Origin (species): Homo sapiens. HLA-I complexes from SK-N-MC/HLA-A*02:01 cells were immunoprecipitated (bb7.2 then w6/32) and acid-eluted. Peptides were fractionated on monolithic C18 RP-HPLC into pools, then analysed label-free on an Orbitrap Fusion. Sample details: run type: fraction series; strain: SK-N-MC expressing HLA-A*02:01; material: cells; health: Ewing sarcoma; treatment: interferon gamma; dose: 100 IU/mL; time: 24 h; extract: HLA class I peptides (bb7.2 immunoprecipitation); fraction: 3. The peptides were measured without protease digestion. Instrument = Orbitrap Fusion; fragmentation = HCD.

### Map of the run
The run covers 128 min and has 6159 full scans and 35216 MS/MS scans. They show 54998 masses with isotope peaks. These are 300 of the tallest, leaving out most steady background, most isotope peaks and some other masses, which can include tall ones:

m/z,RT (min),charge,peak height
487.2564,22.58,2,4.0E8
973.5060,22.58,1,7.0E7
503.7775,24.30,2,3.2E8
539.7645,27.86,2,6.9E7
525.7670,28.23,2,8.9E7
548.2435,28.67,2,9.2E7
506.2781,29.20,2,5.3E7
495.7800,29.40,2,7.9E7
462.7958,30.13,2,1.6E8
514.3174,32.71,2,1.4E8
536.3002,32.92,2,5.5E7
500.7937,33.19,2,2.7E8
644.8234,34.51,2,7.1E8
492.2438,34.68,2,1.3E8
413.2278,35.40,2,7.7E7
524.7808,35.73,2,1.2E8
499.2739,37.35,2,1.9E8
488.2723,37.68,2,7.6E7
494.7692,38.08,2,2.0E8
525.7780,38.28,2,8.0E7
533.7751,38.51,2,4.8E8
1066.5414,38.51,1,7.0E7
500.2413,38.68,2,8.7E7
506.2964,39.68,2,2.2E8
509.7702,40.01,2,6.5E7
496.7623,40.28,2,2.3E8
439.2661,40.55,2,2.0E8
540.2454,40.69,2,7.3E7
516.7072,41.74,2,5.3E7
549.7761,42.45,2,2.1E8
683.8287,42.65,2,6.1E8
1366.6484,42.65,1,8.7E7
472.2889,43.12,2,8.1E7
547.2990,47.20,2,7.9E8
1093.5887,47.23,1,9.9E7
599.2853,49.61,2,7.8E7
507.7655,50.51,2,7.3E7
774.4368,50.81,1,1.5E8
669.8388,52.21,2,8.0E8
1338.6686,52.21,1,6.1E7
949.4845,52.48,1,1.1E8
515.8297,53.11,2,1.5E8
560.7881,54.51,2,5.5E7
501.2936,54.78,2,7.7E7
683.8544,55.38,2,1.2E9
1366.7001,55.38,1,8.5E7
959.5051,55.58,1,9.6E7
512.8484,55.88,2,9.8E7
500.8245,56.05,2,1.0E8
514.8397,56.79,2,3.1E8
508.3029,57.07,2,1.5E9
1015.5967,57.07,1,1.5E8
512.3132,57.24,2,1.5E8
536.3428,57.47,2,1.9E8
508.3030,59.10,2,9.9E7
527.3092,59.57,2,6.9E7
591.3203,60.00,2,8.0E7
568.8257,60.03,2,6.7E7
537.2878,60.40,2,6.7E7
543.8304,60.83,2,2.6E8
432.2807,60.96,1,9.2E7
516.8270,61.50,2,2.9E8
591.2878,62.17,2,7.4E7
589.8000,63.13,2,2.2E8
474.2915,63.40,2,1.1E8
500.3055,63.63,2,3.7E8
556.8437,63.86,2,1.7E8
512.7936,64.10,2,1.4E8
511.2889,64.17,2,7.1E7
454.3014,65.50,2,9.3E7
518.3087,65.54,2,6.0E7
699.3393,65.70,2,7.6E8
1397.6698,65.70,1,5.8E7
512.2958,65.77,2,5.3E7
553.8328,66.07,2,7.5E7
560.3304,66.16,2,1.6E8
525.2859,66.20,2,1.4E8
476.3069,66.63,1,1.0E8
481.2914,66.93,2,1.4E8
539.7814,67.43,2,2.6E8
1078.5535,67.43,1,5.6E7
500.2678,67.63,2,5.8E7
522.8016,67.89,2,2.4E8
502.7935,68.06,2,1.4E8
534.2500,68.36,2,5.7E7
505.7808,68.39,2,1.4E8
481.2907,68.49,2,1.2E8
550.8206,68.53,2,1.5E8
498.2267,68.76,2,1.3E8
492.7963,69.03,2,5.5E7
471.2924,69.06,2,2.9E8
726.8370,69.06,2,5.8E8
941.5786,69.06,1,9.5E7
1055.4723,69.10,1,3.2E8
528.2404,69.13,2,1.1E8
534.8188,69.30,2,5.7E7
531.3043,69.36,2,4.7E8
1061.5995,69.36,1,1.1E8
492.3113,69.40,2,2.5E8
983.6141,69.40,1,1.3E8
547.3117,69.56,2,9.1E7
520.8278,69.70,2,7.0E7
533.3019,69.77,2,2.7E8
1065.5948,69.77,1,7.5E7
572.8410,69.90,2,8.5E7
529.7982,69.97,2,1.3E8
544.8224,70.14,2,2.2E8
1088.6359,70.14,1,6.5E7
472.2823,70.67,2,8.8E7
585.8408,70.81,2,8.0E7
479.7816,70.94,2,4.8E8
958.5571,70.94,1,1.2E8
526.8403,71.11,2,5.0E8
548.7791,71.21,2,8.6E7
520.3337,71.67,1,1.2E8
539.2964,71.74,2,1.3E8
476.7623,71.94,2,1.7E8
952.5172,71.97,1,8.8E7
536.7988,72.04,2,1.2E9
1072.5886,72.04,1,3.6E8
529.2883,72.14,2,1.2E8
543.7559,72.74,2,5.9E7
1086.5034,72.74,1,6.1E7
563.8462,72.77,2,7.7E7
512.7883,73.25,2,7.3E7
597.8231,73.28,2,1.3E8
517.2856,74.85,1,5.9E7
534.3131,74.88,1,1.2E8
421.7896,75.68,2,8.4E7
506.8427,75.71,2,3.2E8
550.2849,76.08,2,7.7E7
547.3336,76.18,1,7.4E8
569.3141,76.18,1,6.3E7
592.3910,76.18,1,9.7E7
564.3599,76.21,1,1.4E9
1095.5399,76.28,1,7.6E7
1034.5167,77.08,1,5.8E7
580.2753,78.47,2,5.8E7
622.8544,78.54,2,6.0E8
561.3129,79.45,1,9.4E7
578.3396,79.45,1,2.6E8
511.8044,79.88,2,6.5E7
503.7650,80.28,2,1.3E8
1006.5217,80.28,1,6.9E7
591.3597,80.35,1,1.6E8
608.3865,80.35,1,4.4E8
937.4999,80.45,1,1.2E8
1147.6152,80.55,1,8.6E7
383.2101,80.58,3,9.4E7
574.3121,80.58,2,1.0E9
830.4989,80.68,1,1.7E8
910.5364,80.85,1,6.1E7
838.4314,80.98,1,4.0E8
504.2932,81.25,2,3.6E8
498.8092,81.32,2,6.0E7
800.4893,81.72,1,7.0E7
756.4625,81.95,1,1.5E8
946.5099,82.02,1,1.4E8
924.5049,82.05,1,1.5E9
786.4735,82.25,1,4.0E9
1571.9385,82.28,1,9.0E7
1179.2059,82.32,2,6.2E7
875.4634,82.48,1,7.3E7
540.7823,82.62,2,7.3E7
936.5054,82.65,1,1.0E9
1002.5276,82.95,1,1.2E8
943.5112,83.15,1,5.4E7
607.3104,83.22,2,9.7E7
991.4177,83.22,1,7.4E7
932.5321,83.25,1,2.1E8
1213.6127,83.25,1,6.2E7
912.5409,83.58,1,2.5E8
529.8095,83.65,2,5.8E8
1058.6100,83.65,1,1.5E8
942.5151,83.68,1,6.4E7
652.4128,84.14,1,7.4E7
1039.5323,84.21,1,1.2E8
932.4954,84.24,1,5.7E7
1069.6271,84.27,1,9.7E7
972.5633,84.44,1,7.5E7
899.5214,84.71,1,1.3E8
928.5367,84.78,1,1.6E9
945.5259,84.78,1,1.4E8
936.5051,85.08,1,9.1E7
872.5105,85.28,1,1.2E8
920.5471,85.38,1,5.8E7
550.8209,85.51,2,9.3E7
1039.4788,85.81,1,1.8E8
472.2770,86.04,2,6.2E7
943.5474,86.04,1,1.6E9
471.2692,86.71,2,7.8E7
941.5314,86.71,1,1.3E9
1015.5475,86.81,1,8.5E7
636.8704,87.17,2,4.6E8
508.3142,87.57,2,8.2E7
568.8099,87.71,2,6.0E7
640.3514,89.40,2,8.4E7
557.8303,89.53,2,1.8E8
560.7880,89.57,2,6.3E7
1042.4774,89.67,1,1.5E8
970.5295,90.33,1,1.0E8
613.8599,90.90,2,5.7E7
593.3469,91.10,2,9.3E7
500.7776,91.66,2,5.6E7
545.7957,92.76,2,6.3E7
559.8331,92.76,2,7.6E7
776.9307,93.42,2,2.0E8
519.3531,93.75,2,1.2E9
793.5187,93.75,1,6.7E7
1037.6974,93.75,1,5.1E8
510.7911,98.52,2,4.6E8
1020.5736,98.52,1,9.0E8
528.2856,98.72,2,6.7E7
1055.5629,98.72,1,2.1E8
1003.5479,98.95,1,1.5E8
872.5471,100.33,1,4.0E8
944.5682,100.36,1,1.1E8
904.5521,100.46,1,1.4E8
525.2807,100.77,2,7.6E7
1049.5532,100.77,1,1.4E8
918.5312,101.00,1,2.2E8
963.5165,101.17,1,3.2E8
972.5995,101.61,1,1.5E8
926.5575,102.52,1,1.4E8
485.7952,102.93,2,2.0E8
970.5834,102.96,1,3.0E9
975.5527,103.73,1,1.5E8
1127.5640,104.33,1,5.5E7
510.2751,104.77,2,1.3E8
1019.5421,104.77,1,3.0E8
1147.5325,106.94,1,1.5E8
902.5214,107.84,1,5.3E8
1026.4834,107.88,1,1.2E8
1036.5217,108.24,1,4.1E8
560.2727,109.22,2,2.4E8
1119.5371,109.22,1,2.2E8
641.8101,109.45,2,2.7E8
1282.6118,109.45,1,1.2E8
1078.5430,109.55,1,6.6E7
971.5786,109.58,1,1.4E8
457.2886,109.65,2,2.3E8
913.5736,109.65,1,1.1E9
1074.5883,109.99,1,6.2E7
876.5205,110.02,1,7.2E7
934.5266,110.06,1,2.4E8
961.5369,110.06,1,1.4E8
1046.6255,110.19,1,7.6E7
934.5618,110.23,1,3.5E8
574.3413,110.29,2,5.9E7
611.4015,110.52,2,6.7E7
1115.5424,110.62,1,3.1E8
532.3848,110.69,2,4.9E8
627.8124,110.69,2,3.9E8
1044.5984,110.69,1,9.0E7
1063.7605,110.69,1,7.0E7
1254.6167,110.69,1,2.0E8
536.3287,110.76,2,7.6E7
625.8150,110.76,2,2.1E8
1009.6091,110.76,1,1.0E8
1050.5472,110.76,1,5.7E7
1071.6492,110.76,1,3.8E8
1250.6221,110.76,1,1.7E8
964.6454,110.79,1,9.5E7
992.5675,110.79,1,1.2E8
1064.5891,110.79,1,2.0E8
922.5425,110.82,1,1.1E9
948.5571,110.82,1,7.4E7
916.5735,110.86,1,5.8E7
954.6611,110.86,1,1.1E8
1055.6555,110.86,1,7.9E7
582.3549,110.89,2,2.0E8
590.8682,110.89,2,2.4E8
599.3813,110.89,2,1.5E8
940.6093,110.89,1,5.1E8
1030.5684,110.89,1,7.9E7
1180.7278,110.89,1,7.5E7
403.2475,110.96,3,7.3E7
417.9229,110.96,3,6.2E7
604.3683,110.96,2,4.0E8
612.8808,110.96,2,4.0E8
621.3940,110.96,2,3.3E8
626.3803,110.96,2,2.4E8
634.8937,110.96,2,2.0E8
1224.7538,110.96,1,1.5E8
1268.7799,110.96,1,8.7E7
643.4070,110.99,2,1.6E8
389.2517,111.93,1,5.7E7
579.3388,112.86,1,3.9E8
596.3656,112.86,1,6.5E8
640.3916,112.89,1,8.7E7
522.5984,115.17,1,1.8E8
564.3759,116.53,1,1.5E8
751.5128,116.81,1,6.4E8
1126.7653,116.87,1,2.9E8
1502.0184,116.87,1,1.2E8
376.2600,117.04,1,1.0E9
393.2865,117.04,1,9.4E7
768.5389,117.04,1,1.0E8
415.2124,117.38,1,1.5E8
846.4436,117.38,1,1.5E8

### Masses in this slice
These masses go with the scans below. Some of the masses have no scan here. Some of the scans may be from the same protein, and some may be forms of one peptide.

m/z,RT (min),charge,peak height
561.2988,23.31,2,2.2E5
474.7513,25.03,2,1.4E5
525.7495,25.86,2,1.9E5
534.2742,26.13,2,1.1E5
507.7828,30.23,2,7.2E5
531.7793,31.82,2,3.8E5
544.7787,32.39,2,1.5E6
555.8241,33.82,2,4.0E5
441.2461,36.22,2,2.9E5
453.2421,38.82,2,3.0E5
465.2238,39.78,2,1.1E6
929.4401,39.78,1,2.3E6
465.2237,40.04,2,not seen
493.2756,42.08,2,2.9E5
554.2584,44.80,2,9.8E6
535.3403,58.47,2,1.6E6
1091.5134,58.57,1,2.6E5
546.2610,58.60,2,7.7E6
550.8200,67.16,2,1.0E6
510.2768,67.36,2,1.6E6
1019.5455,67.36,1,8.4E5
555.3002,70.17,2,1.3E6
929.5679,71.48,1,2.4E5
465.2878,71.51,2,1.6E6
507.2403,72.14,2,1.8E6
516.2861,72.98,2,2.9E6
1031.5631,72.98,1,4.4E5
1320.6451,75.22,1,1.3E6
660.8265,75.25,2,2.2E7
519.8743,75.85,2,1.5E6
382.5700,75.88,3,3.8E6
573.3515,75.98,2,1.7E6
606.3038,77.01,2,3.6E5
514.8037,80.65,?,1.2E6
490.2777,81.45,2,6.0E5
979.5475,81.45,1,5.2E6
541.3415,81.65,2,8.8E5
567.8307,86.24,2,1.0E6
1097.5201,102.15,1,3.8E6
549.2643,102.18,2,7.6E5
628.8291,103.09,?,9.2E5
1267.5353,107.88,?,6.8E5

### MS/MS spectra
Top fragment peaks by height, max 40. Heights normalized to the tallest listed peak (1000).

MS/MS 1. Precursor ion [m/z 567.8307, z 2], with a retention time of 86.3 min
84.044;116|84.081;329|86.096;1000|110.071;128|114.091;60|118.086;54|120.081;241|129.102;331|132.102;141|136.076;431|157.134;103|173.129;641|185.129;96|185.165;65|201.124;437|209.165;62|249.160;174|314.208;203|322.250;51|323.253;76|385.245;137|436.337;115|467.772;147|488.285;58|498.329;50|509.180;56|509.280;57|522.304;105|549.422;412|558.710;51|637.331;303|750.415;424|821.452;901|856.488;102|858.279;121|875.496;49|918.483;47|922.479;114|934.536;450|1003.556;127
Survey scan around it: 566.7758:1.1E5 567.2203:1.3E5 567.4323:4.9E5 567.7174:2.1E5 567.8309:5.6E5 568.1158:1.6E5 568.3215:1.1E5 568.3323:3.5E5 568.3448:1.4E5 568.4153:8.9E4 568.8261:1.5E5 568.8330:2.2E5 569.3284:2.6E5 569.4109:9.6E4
Potential peptides:
* SLIAIDRSFL | 99%
Source protein: DNA-directed RNA polymerase I subunit RPA1 (POLR1A, O95602)
Identified fragments:
ion	m/z
L/I immonium	86.096
y1-H2O	114.091
F immonium	120.081
y1	132.102
IA-CO internal	157.134
a2	173.129
IA internal	185.129
b2	201.124
b3	314.208
b4	385.245
y8++	467.772
b5	498.329
y4	522.304
y5	637.331
y6	750.415
y7	821.452
b8	856.488
y8	934.536
b9	1003.556

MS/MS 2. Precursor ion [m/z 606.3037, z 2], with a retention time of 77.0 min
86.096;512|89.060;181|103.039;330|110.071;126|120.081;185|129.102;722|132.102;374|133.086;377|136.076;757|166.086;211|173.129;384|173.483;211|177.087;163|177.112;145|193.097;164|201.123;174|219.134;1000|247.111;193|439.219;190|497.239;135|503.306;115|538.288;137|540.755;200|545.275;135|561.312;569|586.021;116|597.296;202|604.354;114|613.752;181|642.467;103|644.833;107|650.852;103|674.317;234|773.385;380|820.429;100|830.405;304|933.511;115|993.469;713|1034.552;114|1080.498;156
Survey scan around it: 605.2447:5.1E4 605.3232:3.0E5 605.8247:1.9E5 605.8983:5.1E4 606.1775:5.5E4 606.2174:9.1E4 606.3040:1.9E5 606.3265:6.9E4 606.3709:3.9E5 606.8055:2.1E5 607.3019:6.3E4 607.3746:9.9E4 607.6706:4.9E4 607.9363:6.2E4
Potential peptides:
* VM(+15.99)LGQEVGYSI | 99%
Source protein: ATP-dependent RNA helicase DHX15 (DHX15, O43143)
Identified fragments:
ion	m/z
L/I immonium	86.096
y1	132.102
Y immonium	136.076
y2-H2O	201.123
y2	219.134
b2	247.111
y4	439.219
y5	538.288
b5	545.275
precursor-H2O++	597.296
b6	674.317
b7	773.385
b8	830.405
b9	993.469
b10	1080.498

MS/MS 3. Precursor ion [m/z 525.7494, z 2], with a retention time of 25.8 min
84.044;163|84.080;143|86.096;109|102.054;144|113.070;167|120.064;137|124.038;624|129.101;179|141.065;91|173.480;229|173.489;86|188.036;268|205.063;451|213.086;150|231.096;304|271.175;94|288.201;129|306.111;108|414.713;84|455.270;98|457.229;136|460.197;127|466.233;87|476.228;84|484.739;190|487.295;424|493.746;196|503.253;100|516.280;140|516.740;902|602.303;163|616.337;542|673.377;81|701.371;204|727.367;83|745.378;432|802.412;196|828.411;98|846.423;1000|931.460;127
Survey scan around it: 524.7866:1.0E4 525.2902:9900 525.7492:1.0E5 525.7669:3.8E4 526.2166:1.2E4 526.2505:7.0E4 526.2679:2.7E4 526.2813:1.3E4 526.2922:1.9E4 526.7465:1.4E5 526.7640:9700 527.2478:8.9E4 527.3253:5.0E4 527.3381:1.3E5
Potential peptides:
* GM(+15.99)TEEAQRL | 99%
Source protein: Nuclear pore complex protein Nup107 (NUP107, P57740)
Identified fragments:
ion	m/z
E-H2O immonium	84.044
L/I immonium	86.096
E immonium	102.054
b2-CH4SO	141.065
b2	205.063
TE-H2O internal	213.086
TE internal	231.096
y2-NH3	271.175
y2	288.201
b3	306.111
y7-H2O++	414.713
b8++	460.197
y4	487.295
precursor-CH4SO++	493.746
precursor-H2O++	516.740
y5	616.337
y6-H2O	727.367
y6	745.378
y7-H2O	828.411
y7	846.423

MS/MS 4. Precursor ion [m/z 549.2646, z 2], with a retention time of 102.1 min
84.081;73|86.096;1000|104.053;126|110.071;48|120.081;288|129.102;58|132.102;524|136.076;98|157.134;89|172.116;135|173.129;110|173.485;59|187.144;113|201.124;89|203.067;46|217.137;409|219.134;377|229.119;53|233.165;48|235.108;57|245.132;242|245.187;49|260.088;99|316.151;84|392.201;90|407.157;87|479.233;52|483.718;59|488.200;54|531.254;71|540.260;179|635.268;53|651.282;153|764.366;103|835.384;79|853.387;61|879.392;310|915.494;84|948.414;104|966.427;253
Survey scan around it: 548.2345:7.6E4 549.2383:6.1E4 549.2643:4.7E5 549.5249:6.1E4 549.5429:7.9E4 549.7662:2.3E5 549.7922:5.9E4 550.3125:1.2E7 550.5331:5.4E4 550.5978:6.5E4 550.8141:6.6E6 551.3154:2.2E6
Potential peptides:
* MLFSGDLDSL | 99%
Source protein: Cystine/glutamate transporter (SLC7A11, Q9UPY5)
Identified fragments:
ion	m/z
L/I immonium	86.096
M immonium	104.053
F immonium	120.081
y1	132.102
y2-H2O	201.124
DS internal	203.067
a2	217.137
y2	219.134
DL internal	229.119
FS internal	235.108
b2	245.132
SGD internal	260.088
y3-H2O	316.151
b3	392.201
FSGD internal	407.157
b4	479.233
precursor-H2O++	540.260
b6	651.282
b7	764.366
y8-H2O	835.384
y8	853.387
b8	879.392
b9-H2O	948.414
b9	966.427

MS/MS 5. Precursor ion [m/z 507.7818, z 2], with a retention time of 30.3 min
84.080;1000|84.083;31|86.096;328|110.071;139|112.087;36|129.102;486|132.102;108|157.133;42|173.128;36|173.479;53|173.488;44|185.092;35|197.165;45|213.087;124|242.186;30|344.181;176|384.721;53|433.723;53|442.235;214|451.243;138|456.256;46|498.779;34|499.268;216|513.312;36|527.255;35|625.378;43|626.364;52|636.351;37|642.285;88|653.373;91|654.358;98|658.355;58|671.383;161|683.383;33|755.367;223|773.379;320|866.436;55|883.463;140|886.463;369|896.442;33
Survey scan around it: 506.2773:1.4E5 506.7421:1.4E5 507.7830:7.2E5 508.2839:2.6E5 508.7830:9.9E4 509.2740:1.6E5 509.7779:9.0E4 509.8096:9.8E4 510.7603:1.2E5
Potential peptides:
* KLDRASPDL | 99%
Source protein: Protein lin-52 homolog (LIN52, Q52LA3)
Identified fragments:
ion	m/z
K-NH3 immonium	84.080
L/I immonium	86.096
R-NH3 immonium	112.087
y1	132.102
SP internal	185.092
PD internal	213.087
b2	242.186
y3	344.181
b7++	384.721
b8-NH3++	433.723
b8++	442.235
LDRA internal	456.256
precursor-H2O++	498.779
precursor-NH3++	499.268
b4	513.312
b6-H2O	653.373
b6-NH3	654.358
y6	658.355
b6	671.383
y7-H2O	755.367
y7	773.379
b8-NH3	866.436
b8	883.463
y8	886.463

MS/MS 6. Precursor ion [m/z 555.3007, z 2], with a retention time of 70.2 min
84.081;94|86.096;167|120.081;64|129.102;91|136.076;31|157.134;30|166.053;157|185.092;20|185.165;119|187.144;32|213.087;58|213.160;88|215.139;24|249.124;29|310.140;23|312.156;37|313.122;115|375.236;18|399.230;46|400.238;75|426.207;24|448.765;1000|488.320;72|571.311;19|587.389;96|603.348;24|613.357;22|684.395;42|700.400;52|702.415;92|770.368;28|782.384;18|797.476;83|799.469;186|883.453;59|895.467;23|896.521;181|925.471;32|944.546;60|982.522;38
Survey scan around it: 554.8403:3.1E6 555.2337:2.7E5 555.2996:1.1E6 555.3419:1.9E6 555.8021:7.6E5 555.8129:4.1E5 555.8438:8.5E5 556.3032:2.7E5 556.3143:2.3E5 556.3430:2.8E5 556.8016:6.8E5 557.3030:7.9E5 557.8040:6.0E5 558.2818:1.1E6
Potential peptides:
* ALKEELLFM(+15.99) | 99%
Source protein: Keratin, type I cytoskeletal 18 (KRT18, P05783) (or a close relative)
Identified fragments:
ion	m/z
K-NH3 immonium	84.081
L/I immonium	86.096
F immonium	120.081
a2	157.134
y1	166.053
y2-CH4SO	249.124
y2	313.122
y3	426.207
b5	571.311
b6	684.395
b7	797.476
y7	925.471
b8	944.546
Looks chimeric with: VLPPDVLTRV (2+, m/z 554.84): b2 213.160, y3 375.236, y4 488.320, y5 587.389, y6 702.415, y7 799.469, y8 896.521

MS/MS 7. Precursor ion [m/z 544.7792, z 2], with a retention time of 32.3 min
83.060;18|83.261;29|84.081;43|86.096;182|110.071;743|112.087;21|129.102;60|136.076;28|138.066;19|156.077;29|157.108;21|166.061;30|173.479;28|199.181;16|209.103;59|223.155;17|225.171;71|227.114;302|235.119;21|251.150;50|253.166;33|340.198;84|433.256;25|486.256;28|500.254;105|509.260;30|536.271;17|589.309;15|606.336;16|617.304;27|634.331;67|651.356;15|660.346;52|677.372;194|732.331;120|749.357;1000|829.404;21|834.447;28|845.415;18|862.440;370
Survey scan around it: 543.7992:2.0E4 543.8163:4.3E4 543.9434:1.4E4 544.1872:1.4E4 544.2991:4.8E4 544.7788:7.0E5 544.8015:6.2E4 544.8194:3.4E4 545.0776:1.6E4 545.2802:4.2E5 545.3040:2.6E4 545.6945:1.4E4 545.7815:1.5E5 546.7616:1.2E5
Potential peptides:
* RLYSNDIHA | 99%
Source protein: DNA-directed RNA polymerase I subunit RPA1 (POLR1A, O95602)
Identified fragments:
ion	m/z
L/I immonium	86.096
H immonium	110.071
R-NH3 immonium	112.087
Y immonium	136.076
y2-H2O	209.103
IH-CO internal	223.155
y2	227.114
IH internal	251.150
b2-NH3	253.166
y3	340.198
b3	433.256
b8++	500.254
a5	606.336
b5-NH3	617.304
b5	634.331
b6-NH3	732.331
b6	749.357
a7	834.447
b7-NH3	845.415
b7	862.440

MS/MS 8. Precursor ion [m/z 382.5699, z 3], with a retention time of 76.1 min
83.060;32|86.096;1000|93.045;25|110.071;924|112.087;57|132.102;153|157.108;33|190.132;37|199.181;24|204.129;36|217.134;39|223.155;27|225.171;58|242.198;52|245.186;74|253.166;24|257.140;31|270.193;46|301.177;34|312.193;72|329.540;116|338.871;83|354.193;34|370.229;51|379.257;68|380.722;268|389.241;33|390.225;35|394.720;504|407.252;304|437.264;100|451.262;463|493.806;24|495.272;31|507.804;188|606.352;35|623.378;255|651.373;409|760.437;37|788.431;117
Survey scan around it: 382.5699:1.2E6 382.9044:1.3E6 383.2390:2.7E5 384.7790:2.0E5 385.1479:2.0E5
Potential peptides:
* RIHPFHILI | 99%
Source protein: RNA-binding protein RO60 (RO60, P10155)
Identified fragments:
ion	m/z
L/I immonium	86.096
H immonium	110.071
R-NH3 immonium	112.087
y1	132.102
b3++	204.129
a2	242.198
y2	245.186
b2-NH3	253.166
b2	270.193
y6++	370.229
a3	379.257
b3-H2O	389.241
b3-NH3	390.225
b6++	394.720
b3	407.252
b7++	451.262
IHPF internal	495.272
b8++	507.804
a5	623.378
b5	651.373
a6	760.437
b6	788.431

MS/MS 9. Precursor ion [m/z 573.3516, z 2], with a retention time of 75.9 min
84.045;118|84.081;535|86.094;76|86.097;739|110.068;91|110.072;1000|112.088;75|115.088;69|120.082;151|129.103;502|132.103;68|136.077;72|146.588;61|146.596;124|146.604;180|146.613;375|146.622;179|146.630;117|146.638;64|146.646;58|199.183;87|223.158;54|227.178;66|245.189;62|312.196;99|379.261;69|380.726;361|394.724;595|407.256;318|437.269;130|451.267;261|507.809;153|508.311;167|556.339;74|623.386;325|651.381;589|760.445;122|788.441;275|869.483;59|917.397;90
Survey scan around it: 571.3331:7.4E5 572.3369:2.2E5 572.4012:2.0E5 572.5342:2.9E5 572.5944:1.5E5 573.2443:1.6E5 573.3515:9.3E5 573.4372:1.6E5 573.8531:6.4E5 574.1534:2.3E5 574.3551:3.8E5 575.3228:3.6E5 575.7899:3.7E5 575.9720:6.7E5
The same neutral mass as scan 8, at another charge and at about the same time. The peaks in common include that scan's b3, b5, b6, b6++, b7++, b8++, y1 and y2.
Potential peptides:
* RIHPFHILI | 99%
Source protein: RNA-binding protein RO60 (RO60, P10155)
Identified fragments:
ion	m/z
L/I immonium	86.097
H immonium	110.072
R-NH3 immonium	112.088
F immonium	120.082
y1	132.103
y2-H2O	227.178
y2	245.189
a3	379.261
b6++	394.724
b3	407.256
b7++	451.267
b8++	507.809
b8++ iso1	508.311
a5	623.386
b5	651.381
a6	760.445
b6	788.441

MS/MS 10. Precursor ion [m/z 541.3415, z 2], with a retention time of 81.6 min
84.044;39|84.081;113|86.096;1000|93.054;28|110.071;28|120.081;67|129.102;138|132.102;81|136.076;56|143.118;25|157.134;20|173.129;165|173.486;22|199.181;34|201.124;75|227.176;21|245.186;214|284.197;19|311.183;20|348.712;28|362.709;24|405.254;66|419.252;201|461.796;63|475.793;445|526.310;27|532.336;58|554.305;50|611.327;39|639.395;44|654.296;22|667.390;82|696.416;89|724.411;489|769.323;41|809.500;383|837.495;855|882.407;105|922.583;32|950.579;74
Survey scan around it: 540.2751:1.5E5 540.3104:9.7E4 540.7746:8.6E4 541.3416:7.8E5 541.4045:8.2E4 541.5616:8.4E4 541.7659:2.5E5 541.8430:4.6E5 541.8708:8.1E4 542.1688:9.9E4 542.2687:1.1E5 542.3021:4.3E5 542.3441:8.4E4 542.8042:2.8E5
Potential peptides:
* GPRTAALGLLL | 99%
Source protein: Reticulocalbin-2 (RCN2, Q14257)
Identified fragments:
ion	m/z
L/I immonium	86.096
y1	132.102
y2-H2O	227.176
y2	245.186
LGL internal	284.197
b3	311.183
b8++	362.709
b9++	419.252
b10++	475.793
a6	526.310
precursor-H2O++	532.336
b6	554.305
a7	639.395
b7	667.390
a8	696.416
b8	724.411
a9	809.500
b9	837.495
a10	922.583
b10	950.579

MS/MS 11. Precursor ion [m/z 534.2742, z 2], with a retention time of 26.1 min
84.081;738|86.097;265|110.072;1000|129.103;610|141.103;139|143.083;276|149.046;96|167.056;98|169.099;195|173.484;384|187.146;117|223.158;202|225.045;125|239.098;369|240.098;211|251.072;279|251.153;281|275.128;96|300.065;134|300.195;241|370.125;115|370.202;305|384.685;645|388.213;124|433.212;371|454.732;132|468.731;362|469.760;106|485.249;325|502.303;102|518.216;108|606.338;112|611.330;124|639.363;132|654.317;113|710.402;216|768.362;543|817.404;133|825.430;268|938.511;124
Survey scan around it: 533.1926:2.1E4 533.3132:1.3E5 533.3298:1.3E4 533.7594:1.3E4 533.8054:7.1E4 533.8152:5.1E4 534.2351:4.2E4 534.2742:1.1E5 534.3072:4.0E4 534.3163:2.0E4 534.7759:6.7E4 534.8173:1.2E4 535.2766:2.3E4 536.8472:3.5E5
Potential peptides:
* HLHHENPAL | 99%
Source protein: IQ motif and SEC7 domain-containing protein 2 (IQSEC2, Q5JU85)
Identified fragments:
ion	m/z
L/I immonium	86.097
H immonium	110.072
PA-CO internal	141.103
PA internal	169.099
a2	223.158
b2	251.153
HH internal	275.128
y3	300.195
b3-H2O	370.202
b6++	384.685
b3	388.213
b7++	433.212
b8++	468.731
HHEN internal	518.216
b5	654.317
b6	768.362
y7	817.404

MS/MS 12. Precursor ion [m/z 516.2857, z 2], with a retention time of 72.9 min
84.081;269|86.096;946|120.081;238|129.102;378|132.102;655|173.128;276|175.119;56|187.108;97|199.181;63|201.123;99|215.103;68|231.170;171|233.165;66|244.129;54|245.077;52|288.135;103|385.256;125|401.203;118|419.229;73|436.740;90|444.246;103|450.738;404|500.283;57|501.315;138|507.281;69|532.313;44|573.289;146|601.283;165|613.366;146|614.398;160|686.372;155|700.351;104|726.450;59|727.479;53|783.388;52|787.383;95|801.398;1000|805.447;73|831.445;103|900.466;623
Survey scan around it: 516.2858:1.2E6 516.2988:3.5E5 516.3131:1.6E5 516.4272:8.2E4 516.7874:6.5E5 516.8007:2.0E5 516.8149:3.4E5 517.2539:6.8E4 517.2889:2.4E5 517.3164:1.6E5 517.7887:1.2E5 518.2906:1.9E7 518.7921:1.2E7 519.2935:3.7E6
Potential peptides:
* SLKDEIDVL | 99%
Source protein: Protein Hook homolog 3 (HOOK3, Q86VS8)
Identified fragments:
ion	m/z
K-NH3 immonium	84.081
L/I immonium	86.096
y1	132.102
a2	173.128
DV-CO internal	187.108
b2	201.123
DV internal	215.103
y2	231.170
KD internal	244.129
DE internal	245.077
b7++	401.203
b4	444.246
b8++	450.738
precursor-H2O++	507.281
b5	573.289
b6	686.372
b7-H2O	783.388
b7	801.398
y7	831.445
b8	900.466

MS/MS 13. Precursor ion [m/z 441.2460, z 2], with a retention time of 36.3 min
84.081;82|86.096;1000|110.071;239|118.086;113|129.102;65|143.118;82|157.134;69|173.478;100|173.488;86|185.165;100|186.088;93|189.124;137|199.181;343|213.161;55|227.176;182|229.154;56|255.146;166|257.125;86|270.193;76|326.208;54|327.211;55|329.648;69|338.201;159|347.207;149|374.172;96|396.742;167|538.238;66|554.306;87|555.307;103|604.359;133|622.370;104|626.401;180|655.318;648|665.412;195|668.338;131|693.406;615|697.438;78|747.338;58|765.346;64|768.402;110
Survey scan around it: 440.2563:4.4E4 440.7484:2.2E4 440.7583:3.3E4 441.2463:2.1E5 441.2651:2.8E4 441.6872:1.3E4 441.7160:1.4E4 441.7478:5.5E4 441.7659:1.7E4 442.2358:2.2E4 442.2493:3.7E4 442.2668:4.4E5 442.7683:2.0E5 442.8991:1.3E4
Potential peptides:
* LLGSQGAHV | 99%
Source protein: DNA-directed RNA polymerase I subunit RPA1 (POLR1A, O95602)
Identified fragments:
ion	m/z
L/I immonium	86.096
H immonium	110.071
y1	118.086
QG internal	186.088
a2	199.181
b2	227.176
y2	255.146
QGA internal	257.125
y7	655.318
y8	768.402

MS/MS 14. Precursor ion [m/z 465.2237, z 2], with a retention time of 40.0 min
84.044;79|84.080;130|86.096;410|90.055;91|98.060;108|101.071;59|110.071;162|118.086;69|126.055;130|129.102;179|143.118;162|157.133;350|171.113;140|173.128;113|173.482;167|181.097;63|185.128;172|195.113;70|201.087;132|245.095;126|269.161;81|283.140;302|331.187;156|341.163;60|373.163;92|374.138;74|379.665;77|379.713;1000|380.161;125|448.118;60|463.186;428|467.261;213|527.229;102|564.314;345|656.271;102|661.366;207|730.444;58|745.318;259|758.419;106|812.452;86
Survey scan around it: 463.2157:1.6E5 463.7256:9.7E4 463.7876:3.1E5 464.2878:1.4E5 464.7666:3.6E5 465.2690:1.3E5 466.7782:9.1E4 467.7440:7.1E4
Potential peptides:
* ALPGQPM(+15.99)EA | 99%
Source protein: Amino acid transporter heavy chain SLC3A2 (SLC3A2, P08195)
Identified fragments:
ion	m/z
E-H2O immonium	84.044
L/I immonium	86.096
y1	90.055
Q immonium	101.071
a2	157.133
b2	185.128
y2-H2O	201.087
PGQ internal	283.140
PM(+15.99)E internal	374.138
y4	463.186
b5	467.261
PGQPM(+15.99) internal	527.229
b6	564.314
PGQPM(+15.99)E internal	656.271
y7	745.318

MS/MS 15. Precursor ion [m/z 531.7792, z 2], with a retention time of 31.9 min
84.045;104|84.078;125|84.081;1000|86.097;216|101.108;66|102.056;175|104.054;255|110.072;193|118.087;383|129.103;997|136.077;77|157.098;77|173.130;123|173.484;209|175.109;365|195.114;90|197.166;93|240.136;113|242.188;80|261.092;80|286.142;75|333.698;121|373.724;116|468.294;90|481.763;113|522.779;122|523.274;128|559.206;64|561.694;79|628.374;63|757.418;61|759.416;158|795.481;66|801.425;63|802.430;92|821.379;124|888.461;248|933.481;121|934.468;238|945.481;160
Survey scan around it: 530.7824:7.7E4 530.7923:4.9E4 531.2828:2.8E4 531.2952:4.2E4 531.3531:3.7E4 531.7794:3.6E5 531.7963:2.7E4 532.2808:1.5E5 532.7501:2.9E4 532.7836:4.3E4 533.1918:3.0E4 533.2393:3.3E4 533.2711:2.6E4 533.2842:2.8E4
Potential peptides:
* KLKEEMEGV | 99%
Source protein: Serine/threonine-protein kinase TBK1 (TBK1, Q9UHD2)
Identified fragments:
ion	m/z
E-H2O immonium	84.045
K-NH3 immonium	84.081
L/I immonium	86.097
a1	101.108
E immonium	102.056
M immonium	104.054
y1	118.087
y2-H2O	157.098
y2	175.109
b2	242.188
y3-H2O	286.142
precursor-H2O++	522.779
precursor-NH3++	523.274
b5	628.374
b6	759.416
y7	821.379
b7	888.461
y8	934.468
b8	945.481

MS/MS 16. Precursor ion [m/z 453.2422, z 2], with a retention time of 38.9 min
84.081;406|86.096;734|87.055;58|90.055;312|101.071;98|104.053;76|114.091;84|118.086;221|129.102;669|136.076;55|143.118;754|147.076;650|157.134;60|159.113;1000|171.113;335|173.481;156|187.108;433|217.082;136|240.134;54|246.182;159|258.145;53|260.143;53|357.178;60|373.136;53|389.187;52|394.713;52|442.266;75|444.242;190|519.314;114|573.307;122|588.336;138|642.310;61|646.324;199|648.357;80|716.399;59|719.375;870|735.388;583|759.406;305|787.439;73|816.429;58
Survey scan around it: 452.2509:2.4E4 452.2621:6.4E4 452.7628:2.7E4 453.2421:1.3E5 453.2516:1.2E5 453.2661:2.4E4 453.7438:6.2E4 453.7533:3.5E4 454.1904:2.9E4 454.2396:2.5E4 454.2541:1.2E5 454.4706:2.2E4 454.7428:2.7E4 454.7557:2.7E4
Potential peptides:
* SVMKEAIGA | 99%
Source protein: Neurochondrin (NCDN, Q9UBB6)
Identified fragments:
ion	m/z
K-NH3 immonium	84.081
L/I immonium	86.096
y1	90.055
M immonium	104.053
y2	147.076
a2	159.113
b2	187.108
MK internal	260.143
MKE internal	389.187
KEAI internal	442.266
y6	588.336
b6	646.324
y7	719.375
b7	759.406
b8	816.429
Looks chimeric with: GLSESSVKV (2+, m/z 453.25): y1 118.086, b2 171.113, y2 246.182, b3 258.145, y5 519.314, y6 648.357, y7 735.388

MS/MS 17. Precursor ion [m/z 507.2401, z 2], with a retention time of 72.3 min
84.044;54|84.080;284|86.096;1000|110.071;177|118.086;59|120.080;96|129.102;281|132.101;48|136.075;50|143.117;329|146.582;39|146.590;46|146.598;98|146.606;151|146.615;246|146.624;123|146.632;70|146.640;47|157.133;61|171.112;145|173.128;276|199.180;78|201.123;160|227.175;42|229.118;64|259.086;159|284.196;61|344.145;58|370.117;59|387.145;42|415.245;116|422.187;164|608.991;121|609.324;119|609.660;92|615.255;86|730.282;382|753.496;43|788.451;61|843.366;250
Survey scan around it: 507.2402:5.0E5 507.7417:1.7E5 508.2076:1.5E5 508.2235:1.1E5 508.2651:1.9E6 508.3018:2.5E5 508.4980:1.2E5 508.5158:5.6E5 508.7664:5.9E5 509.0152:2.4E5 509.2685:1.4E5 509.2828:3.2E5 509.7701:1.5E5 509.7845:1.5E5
Potential peptides:
* GLIDDLQHC | 95%
Source protein: Nucleotidyltransferase MB21D2 (MB21D2, Q8IYB1)
Identified fragments:
ion	m/z
Q-NH3 immonium	84.044
L/I immonium	86.096
H immonium	110.071
a2	143.117
b2	171.112
LI-CO internal	199.180
ID-CO internal	201.123
LI internal	227.175
ID internal	229.118
y2	259.086
b3	284.196
IDD internal	344.145
y3-NH3	370.117
y3	387.145
y7++	422.187
b6-H2O	609.324
y5	615.255
y6	730.282
y7	843.366

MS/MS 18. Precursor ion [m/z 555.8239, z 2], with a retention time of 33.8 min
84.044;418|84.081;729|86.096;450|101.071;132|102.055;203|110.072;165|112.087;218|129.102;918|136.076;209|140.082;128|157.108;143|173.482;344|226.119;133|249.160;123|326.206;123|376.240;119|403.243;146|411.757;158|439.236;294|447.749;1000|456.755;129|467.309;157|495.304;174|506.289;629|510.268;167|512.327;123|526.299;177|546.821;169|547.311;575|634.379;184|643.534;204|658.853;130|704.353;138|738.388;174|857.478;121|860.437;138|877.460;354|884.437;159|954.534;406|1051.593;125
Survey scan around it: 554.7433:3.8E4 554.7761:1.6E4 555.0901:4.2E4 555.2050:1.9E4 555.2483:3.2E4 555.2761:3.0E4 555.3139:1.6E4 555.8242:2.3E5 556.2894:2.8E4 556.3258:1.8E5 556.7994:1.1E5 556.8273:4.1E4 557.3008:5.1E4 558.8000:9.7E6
Potential peptides:
* RPQLRQDVV | 99%
Source protein: Serine/threonine-protein phosphatase 6 regulatory subunit 1 (PPP6R1, Q9UPN7)
Identified fragments:
ion	m/z
Q-NH3 immonium	84.044
L/I immonium	86.096
Q immonium	101.071
R-NH3 immonium	112.087
b5++	326.206
b7-NH3++	439.236
b7++	447.749
a4	467.309
b4	495.304
precursor-H2O++	546.821
precursor-NH3++	547.311
b5-NH3	634.379
PQLRQD internal	738.388
y7	857.478
b7-NH3	877.460
y8	954.534

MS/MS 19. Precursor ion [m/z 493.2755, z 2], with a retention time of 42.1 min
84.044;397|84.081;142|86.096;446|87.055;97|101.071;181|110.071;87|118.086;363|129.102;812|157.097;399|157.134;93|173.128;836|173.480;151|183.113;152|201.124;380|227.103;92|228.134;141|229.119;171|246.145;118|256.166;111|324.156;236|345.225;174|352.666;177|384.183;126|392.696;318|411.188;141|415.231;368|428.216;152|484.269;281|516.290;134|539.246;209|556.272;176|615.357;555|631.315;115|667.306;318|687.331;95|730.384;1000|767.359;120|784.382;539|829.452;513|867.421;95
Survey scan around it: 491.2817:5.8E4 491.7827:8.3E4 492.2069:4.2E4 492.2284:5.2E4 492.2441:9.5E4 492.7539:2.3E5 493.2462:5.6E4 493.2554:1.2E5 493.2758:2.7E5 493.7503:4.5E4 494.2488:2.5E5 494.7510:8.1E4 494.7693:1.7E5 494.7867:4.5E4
Potential peptides:
* GVVDGNVARV | 99%
Source protein: Adenine DNA glycosylase (MUTYH, Q9UIF7)
Identified fragments:
ion	m/z
N immonium	87.055
y1	118.086
a2	129.102
b2	157.097
b3	256.166
y3	345.225
y8++	415.231
b5	428.216
precursor-H2O++	484.269
y6	615.357
y7	730.384
y8	829.452

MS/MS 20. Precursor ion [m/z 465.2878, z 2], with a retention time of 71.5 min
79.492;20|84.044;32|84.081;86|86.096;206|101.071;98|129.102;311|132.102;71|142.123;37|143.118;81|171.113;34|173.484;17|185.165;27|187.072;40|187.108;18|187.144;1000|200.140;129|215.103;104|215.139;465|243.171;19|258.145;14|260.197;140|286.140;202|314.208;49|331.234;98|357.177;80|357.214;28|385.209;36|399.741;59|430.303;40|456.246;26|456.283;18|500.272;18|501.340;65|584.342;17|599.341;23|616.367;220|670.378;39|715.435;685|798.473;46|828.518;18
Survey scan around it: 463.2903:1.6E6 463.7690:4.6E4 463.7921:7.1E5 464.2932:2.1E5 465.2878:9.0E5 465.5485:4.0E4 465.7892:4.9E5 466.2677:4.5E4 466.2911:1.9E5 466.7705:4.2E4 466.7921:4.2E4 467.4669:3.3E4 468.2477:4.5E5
Potential peptides:
* TLVDAVAKL | 99%
Source protein: Xanthine dehydrogenase/oxidase (XDH, P47989)
Identified fragments:
ion	m/z
K-NH3 immonium	84.081
L/I immonium	86.096
y1	132.102
AV-CO internal	143.118
AV internal	171.113
DA internal	187.072
VD-CO internal	187.108
a2	187.144
AK internal	200.140
VD internal	215.103
b2	215.139
y2-NH3	243.171
y2	260.197
VDA internal	286.140
b3	314.208
y3	331.234
DAVA internal	357.177
VDAV internal	385.209
b8++	399.741
y4	430.303
precursor-H2O++	456.283
b5	500.272
y5	501.340
b6	599.341
y6	616.367
b7	670.378
y7	715.435
b8	798.473
y8	828.518

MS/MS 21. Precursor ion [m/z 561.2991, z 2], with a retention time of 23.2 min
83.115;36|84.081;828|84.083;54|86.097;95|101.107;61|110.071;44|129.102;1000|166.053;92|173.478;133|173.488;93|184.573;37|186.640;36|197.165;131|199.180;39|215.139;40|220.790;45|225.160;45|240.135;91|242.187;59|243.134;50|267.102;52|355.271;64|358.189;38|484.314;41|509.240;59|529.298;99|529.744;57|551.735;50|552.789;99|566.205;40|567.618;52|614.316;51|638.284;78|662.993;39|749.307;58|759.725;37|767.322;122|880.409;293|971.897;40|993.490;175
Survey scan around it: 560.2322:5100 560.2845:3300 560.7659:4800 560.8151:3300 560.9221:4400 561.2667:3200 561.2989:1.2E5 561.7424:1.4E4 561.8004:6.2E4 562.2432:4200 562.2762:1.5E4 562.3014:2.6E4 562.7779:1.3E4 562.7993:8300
Potential peptides:
* KLLEEKNTM(+15.99) | 99%
Source protein: Protein Hook homolog 3 (HOOK3, Q86VS8)
Identified fragments:
ion	m/z
K-NH3 immonium	84.081
L/I immonium	86.097
a1	101.107
y1	166.053
b2-NH3	225.160
b2	242.187
y2	267.102
b3	355.271
b4	484.314
y4	509.240
precursor-CH4SO++	529.298
precursor-NH3++	552.789
y5	638.284
y6-H2O	749.307
y6	767.322
y7	880.409
y8	993.490

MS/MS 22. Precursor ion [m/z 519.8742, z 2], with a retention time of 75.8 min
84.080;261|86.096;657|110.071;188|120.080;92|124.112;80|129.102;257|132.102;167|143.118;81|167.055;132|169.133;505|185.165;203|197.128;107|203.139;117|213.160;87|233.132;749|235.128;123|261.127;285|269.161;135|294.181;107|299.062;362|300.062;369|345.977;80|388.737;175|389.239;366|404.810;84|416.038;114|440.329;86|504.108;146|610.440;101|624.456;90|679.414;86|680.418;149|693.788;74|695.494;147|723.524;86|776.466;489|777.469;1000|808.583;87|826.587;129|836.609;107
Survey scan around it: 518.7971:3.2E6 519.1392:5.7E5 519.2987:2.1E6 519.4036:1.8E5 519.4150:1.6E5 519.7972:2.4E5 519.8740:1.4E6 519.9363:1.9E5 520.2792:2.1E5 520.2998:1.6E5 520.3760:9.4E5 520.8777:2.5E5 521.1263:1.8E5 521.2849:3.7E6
Potential peptides:
* VLIRKLLAL | 99%
Source protein: DNA-directed RNA polymerase I subunit RPA1 (POLR1A, O95602)
Identified fragments:
ion	m/z
K-NH3 immonium	84.080
L/I immonium	86.096
y1	132.102
a2	185.165
y2	203.139
b2	213.160
b5	610.440
b6	723.524
y7	826.587
b7	836.609

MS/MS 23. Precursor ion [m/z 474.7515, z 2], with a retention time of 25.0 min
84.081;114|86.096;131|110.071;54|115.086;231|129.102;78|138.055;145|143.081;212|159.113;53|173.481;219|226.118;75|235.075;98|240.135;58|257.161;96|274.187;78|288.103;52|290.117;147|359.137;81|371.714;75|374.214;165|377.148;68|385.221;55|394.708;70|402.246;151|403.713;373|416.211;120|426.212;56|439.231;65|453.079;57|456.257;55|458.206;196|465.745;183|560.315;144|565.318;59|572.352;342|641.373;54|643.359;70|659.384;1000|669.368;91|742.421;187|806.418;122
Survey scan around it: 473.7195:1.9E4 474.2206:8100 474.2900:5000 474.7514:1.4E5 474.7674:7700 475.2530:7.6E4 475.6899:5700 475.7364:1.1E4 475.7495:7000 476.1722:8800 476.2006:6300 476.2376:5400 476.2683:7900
Potential peptides:
* AAM(+15.99)SVAQRV | 99%
Source protein: ATP-dependent RNA helicase DHX15 (DHX15, O43143)
Identified fragments:
ion	m/z
a2	115.086
b2	143.081
b3-CH4SO	226.118
M(+15.99)S internal	235.075
y2-NH3	257.161
y2	274.187
b3	290.117
b4-H2O	359.137
y7-CH4SO++	371.714
b4	377.148
y3-NH3	385.221
y7-H2O++	394.708
y3	402.246
y7++	403.713
b8++	416.211
y8++	439.231
y4-NH3	456.257
b5-H2O	458.206
precursor-H2O++	465.745
y5	572.352
y6-H2O	641.373
y6	659.384
y7-CH4SO	742.421
y7	806.418

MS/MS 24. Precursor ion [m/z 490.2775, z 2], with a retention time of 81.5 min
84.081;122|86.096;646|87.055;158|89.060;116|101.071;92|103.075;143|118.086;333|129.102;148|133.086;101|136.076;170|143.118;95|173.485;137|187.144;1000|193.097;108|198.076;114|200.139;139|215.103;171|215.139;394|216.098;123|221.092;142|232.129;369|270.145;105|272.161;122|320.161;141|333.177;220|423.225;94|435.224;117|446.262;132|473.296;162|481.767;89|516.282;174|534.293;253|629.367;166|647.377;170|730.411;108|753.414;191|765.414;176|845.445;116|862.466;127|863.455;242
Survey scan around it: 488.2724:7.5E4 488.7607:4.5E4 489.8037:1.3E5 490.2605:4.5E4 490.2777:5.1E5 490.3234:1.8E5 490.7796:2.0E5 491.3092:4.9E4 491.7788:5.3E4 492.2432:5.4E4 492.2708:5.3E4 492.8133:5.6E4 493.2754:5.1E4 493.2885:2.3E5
Potential peptides:
* TIGYVLTNV | 99%
Source protein: Cystine/glutamate transporter (SLC7A11, Q9UPY5)
Identified fragments:
ion	m/z
L/I immonium	86.096
N immonium	87.055
y1	118.086
Y immonium	136.076
a2	187.144
GY-CO internal	193.097
y2-NH3	215.103
b2	215.139
TN internal	216.098
GY internal	221.092
y2	232.129
b3	272.161
GYV internal	320.161
y3	333.177
b4	435.224
y4	446.262
precursor-NH3++	481.767
b5-H2O	516.282
b5	534.293
b6-H2O	629.367
b6	647.377
b7-H2O	730.411
y7	765.414
b8-NH3	845.445
b8	862.466

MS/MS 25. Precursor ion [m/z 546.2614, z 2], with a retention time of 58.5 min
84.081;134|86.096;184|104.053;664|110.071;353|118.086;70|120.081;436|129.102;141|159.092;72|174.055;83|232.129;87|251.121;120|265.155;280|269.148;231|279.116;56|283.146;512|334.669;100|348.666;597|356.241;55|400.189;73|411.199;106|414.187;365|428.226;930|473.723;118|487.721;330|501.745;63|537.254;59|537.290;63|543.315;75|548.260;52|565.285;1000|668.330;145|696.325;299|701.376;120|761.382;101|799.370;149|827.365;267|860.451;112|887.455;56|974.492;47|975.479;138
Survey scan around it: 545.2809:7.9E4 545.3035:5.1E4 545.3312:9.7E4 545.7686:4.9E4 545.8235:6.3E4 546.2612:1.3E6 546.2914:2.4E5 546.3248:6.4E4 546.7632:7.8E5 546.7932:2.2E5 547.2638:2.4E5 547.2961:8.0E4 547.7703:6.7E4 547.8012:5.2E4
Potential peptides:
* RVGDHMMFV | 99%
Source protein: Midnolin (MIDN, Q504T8)
Identified fragments:
ion	m/z
M immonium	104.053
H immonium	110.071
y1	118.086
F immonium	120.081
MF-CO internal	251.121
y2	265.155
MF internal	279.116
b5++	283.146
b6++	348.666
b4-NH3	411.199
b7++	414.187
b4	428.226
b8++	487.721
precursor-H2O++	537.254
a5	537.290
b5-NH3	548.260
b5	565.285
a6	668.330
b6	696.325
a7	799.370
b7	827.365

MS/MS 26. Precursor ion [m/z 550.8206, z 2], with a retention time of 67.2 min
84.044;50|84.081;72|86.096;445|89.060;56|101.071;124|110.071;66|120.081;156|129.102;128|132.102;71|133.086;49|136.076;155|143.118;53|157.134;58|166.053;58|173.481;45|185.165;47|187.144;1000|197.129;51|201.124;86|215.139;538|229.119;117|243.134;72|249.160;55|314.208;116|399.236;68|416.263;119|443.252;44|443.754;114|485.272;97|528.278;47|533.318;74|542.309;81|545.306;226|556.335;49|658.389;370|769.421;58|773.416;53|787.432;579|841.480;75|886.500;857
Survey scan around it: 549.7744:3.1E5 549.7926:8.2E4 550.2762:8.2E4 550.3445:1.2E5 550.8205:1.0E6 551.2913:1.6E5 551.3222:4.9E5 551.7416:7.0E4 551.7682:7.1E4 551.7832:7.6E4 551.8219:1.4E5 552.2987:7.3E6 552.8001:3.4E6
Potential peptides:
* TLVELERQL | 99%
Source protein: Centrosomal protein of 290 kDa (CEP290, O15078)
Identified fragments:
ion	m/z
E-H2O immonium	84.044
L/I immonium	86.096
Q immonium	101.071
y1	132.102
a2	187.144
b2-H2O	197.129
VE-CO internal	201.124
b2	215.139
VE internal	229.119
y2-NH3	243.134
b3	314.208
y3-NH3	399.236
y3	416.263
b4	443.252
y7++	443.754
b8++	485.272
y4-NH3	528.278
precursor-NH3++	542.309
y4	545.306
b5	556.335
y5	658.389
y6-H2O	769.421
y6	787.432
b7	841.480
y7	886.500

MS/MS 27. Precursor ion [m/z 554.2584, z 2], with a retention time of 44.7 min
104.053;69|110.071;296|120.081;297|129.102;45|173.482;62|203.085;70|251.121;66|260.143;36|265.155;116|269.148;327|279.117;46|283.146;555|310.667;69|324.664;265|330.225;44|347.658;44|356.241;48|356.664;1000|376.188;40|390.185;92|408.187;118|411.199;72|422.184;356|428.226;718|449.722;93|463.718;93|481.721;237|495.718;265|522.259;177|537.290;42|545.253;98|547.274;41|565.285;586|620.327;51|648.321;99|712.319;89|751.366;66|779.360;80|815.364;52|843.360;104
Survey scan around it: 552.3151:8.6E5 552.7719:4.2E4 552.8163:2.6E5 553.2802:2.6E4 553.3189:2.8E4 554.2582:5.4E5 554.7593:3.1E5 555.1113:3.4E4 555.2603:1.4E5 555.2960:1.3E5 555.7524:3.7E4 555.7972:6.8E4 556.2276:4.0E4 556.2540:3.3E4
Relative to scan 25, the neutral mass is about 15.99 Da heavier. The peaks in common include that scan's b4, b5, b5++ and y2. Shifted by that mass, divided by the ion's charge: that scan's b6 to 712.319, b6++ to 356.664, b7 to 843.360, b7++ to 422.184, b8++ to 495.718.
Potential peptides:
* RVGDHM(+15.99)MFV | 99%
Source protein: Midnolin (MIDN, Q504T8)
Identified fragments:
ion	m/z
M immonium	104.053
H immonium	110.071
F immonium	120.081
MF-CO internal	251.121
y2	265.155
MF internal	279.117
b5++	283.146
b6-H2O++	347.658
b6++	356.664
b4-NH3	411.199
b7++	422.184
b4	428.226
b8++	495.718
precursor-CH4SO++	522.259
a5	537.290
precursor-H2O++	545.253
b5-H2O	547.274
b5	565.285
b6-CH4SO	648.321
b6	712.319
b7-CH4SO	779.360
a7	815.364
b7	843.360

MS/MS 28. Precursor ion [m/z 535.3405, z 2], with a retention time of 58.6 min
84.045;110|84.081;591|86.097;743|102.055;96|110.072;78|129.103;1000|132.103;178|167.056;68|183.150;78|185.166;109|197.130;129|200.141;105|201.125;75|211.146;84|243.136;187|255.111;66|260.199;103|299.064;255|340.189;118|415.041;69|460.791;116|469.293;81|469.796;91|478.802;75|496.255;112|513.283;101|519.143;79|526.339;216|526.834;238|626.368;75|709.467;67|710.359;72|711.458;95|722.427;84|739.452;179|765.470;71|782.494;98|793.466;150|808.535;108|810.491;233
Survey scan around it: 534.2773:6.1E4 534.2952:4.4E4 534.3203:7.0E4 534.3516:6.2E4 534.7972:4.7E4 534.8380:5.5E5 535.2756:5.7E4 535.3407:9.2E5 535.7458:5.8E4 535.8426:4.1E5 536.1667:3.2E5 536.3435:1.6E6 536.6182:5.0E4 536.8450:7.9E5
Potential peptides:
* QLDRIIAKL | 98%
Source protein: ATP-dependent RNA helicase DHX15 (DHX15, O43143)
Identified fragments:
ion	m/z
Q-NH3 immonium	84.045
K-NH3 immonium	84.081
L/I immonium	86.097
y1	132.103
y2	260.199
b8-H2O++	460.791
b8++	469.796
b4-NH3	496.255
b4	513.283
precursor-H2O++	526.339
precursor-NH3++	526.834
b5	626.368
a6	711.458
b6-NH3	722.427
b6	739.452
a7	782.494
b7-NH3	793.466
b7	810.491

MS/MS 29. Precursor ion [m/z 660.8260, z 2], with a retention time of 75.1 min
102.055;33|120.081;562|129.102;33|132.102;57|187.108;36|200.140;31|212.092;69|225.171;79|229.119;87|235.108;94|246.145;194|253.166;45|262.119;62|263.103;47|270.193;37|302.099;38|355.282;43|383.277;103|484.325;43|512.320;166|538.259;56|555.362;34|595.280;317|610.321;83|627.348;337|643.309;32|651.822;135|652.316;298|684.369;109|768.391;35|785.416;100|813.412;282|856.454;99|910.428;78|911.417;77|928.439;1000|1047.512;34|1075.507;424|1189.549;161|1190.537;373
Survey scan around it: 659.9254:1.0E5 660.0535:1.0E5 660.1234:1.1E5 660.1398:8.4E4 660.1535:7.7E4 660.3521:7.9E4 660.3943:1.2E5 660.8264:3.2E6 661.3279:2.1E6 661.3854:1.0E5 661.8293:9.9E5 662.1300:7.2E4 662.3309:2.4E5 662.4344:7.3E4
Potential peptides:
* RLLEDGEDFNL | 99%
Source protein: Keratin, type I cytoskeletal 18 (KRT18, P05783) (or a close relative)
Identified fragments:
ion	m/z
E immonium	102.055
F immonium	120.081
y1	132.102
y2-NH3	229.119
DF-CO internal	235.108
y2	246.145
b2-NH3	253.166
FN internal	262.119
DF internal	263.103
b2	270.193
EDG internal	302.099
a3	355.282
b3	383.277
a4	484.325
b4	512.320
b9++	538.259
b10++	595.280
b5-NH3	610.321
b5	627.348
precursor-H2O++	651.822
precursor-NH3++	652.316
b6	684.369
a7	785.416
b7	813.412
b8-H2O	910.428
b8-NH3	911.417
b8	928.439
a9	1047.512
b9	1075.507
b10	1189.549

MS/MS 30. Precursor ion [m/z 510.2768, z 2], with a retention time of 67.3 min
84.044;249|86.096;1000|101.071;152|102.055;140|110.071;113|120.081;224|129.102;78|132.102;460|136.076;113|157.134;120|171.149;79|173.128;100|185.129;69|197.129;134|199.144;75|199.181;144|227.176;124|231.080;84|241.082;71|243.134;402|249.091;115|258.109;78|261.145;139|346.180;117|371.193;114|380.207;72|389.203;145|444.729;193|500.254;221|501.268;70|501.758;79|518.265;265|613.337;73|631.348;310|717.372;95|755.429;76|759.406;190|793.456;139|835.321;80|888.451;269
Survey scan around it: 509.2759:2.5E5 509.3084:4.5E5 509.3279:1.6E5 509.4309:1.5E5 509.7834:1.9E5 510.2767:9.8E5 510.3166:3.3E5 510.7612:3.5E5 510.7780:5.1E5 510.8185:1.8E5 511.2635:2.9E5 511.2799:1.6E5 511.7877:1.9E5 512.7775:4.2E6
Potential peptides:
* VVM(+15.99)TAIQEL | 99%
Source protein: Protein Hook homolog 3 (HOOK3, Q86VS8) (or a close relative)
Identified fragments:
ion	m/z
E-H2O immonium	84.044
L/I immonium	86.096
Q immonium	101.071
E immonium	102.055
y1	132.102
AI-CO internal	157.134
a2	171.149
AI internal	185.129
b2	199.144
M(+15.99)T-H2O internal	231.080
y2-H2O	243.134
M(+15.99)T internal	249.091
QE internal	258.109
y2	261.145
b3	346.180
y3-H2O	371.193
y3	389.203
b5-H2O	500.254
precursor-H2O++	501.268
precursor-NH3++	501.758
b5	518.265
b6-H2O	613.337
b6	631.348
b7	759.406
b8	888.451

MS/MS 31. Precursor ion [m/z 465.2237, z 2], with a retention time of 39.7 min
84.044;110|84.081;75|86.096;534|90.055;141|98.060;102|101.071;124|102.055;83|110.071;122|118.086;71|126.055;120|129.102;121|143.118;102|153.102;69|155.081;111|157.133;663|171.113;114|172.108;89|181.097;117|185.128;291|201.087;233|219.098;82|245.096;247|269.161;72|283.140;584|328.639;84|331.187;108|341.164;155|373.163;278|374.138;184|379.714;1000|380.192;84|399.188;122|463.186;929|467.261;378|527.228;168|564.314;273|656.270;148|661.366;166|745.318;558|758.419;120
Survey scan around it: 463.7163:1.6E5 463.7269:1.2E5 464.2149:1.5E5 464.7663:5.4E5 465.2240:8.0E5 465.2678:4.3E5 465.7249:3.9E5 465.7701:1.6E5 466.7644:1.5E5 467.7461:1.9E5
The same precursor as scan 14 and at about the same time. Recurring here: that scan's b2, b5, b6, y1, y4 and y7.
Potential peptides:
* ALPGQPM(+15.99)EA | 99%
Source protein: Amino acid transporter heavy chain SLC3A2 (SLC3A2, P08195)
Identified fragments:
ion	m/z
E-H2O immonium	84.044
L/I immonium	86.096
y1	90.055
Q immonium	101.071
E immonium	102.055
PG internal	155.081
a2	157.133
b2	185.128
y2-H2O	201.087
y2	219.098
PM(+15.99) internal	245.096
PGQ internal	283.140
PM(+15.99)E internal	374.138
PGQP internal	380.192
y4-CH4SO	399.188
y4	463.186
b5	467.261
PGQPM(+15.99) internal	527.228
b6	564.314
PGQPM(+15.99)E internal	656.270
y7	745.318

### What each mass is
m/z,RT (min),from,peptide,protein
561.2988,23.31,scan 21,KLLEEKNTM(+15.99),HOOK3
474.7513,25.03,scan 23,AAM(+15.99)SVAQRV,DHX15
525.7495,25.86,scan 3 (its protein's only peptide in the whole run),GM(+15.99)TEEAQRL,NUP107 (rests on one peptide)
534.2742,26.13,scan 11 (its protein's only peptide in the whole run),HLHHENPAL,IQSEC2 (rests on one peptide)
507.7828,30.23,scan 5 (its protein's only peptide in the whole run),KLDRASPDL,LIN52 (rests on one peptide)
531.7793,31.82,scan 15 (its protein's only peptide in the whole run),KLKEEMEGV,TBK1 (rests on one peptide)
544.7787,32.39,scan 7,RLYSNDIHA,POLR1A
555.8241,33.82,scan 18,RPQLRQDVV,PPP6R1
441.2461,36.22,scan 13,LLGSQGAHV,POLR1A
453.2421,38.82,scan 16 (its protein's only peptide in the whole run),SVMKEAIGA,NCDN (rests on one peptide)
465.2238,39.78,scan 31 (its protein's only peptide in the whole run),ALPGQPM(+15.99)EA,SLC3A2 (rests on one peptide)
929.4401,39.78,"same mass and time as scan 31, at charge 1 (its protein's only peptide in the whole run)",ALPGQPM(+15.99)EA,SLC3A2 (rests on one peptide)
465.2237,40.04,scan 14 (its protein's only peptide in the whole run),ALPGQPM(+15.99)EA,SLC3A2 (rests on one peptide)
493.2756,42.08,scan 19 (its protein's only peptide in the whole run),GVVDGNVARV,MUTYH (rests on one peptide)
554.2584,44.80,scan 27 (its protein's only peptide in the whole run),RVGDHM(+15.99)MFV,MIDN (rests on one peptide)
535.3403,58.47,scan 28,QLDRIIAKL,DHX15
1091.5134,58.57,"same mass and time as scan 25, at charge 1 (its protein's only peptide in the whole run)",RVGDHMMFV,MIDN (rests on one peptide)
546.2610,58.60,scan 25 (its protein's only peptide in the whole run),RVGDHMMFV,MIDN (rests on one peptide)
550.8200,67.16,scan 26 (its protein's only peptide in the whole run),TLVELERQL,CEP290 (rests on one peptide)
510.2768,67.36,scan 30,VVM(+15.99)TAIQEL,HOOK3 (or a close relative)
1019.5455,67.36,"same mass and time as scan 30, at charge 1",VVM(+15.99)TAIQEL,HOOK3 (or a close relative)
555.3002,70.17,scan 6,ALKEELLFM(+15.99),KRT18 (or a close relative)
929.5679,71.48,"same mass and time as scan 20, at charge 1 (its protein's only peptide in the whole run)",TLVDAVAKL,XDH (rests on one peptide)
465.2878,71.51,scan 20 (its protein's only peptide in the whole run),TLVDAVAKL,XDH (rests on one peptide)
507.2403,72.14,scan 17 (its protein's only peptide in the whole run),GLIDDLQHC,MB21D2 (rests on one peptide)
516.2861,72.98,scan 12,SLKDEIDVL,HOOK3
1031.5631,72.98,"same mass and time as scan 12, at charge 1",SLKDEIDVL,HOOK3
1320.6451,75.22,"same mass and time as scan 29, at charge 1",RLLEDGEDFNL,KRT18 (or a close relative)
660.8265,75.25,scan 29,RLLEDGEDFNL,KRT18 (or a close relative)
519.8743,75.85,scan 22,VLIRKLLAL,POLR1A
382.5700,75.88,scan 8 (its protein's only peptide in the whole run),RIHPFHILI,RO60 (rests on one peptide)
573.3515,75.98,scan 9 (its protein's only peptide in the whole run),RIHPFHILI,RO60 (rests on one peptide)
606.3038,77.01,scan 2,VM(+15.99)LGQEVGYSI,DHX15
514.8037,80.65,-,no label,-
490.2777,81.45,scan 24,TIGYVLTNV,SLC7A11
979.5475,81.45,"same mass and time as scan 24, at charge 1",TIGYVLTNV,SLC7A11
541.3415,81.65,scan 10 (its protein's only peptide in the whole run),GPRTAALGLLL,RCN2 (rests on one peptide)
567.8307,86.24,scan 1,SLIAIDRSFL,POLR1A
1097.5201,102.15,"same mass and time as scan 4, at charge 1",MLFSGDLDSL,SLC7A11
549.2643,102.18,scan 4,MLFSGDLDSL,SLC7A11
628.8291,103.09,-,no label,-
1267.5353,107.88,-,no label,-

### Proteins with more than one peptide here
- Scans 1, 7, 13 and 22: 4 peptides of DNA-directed RNA polymerase I subunit RPA1 (POLR1A, O95602). These scans cover residues 173-181, 336-344, 366-375 and 1599-1607 of its 1720 residues.
- Scans 2, 23 and 28: 3 peptides of ATP-dependent RNA helicase DHX15 (DHX15, O43143). These scans cover residues 197-205, 211-221 and 779-787 of its 795 residues.
- Scans 4 and 24: 2 peptides of Cystine/glutamate transporter (SLC7A11, Q9UPY5). These scans cover residues 278-286 and 379-388 of its 501 residues.
- Scans 6 and 29: 2 peptides of Keratin, type I cytoskeletal 18 (KRT18, P05783). These scans cover residues 205-213 and 382-392 of its 430 residues.
- Scans 12, 21 and 30: 3 peptides of Protein Hook homolog 3 (HOOK3, Q86VS8). These scans cover residues 149-157, 298-306 and 338-346 of its 718 residues. 1 of the peptides could also come from a close relative.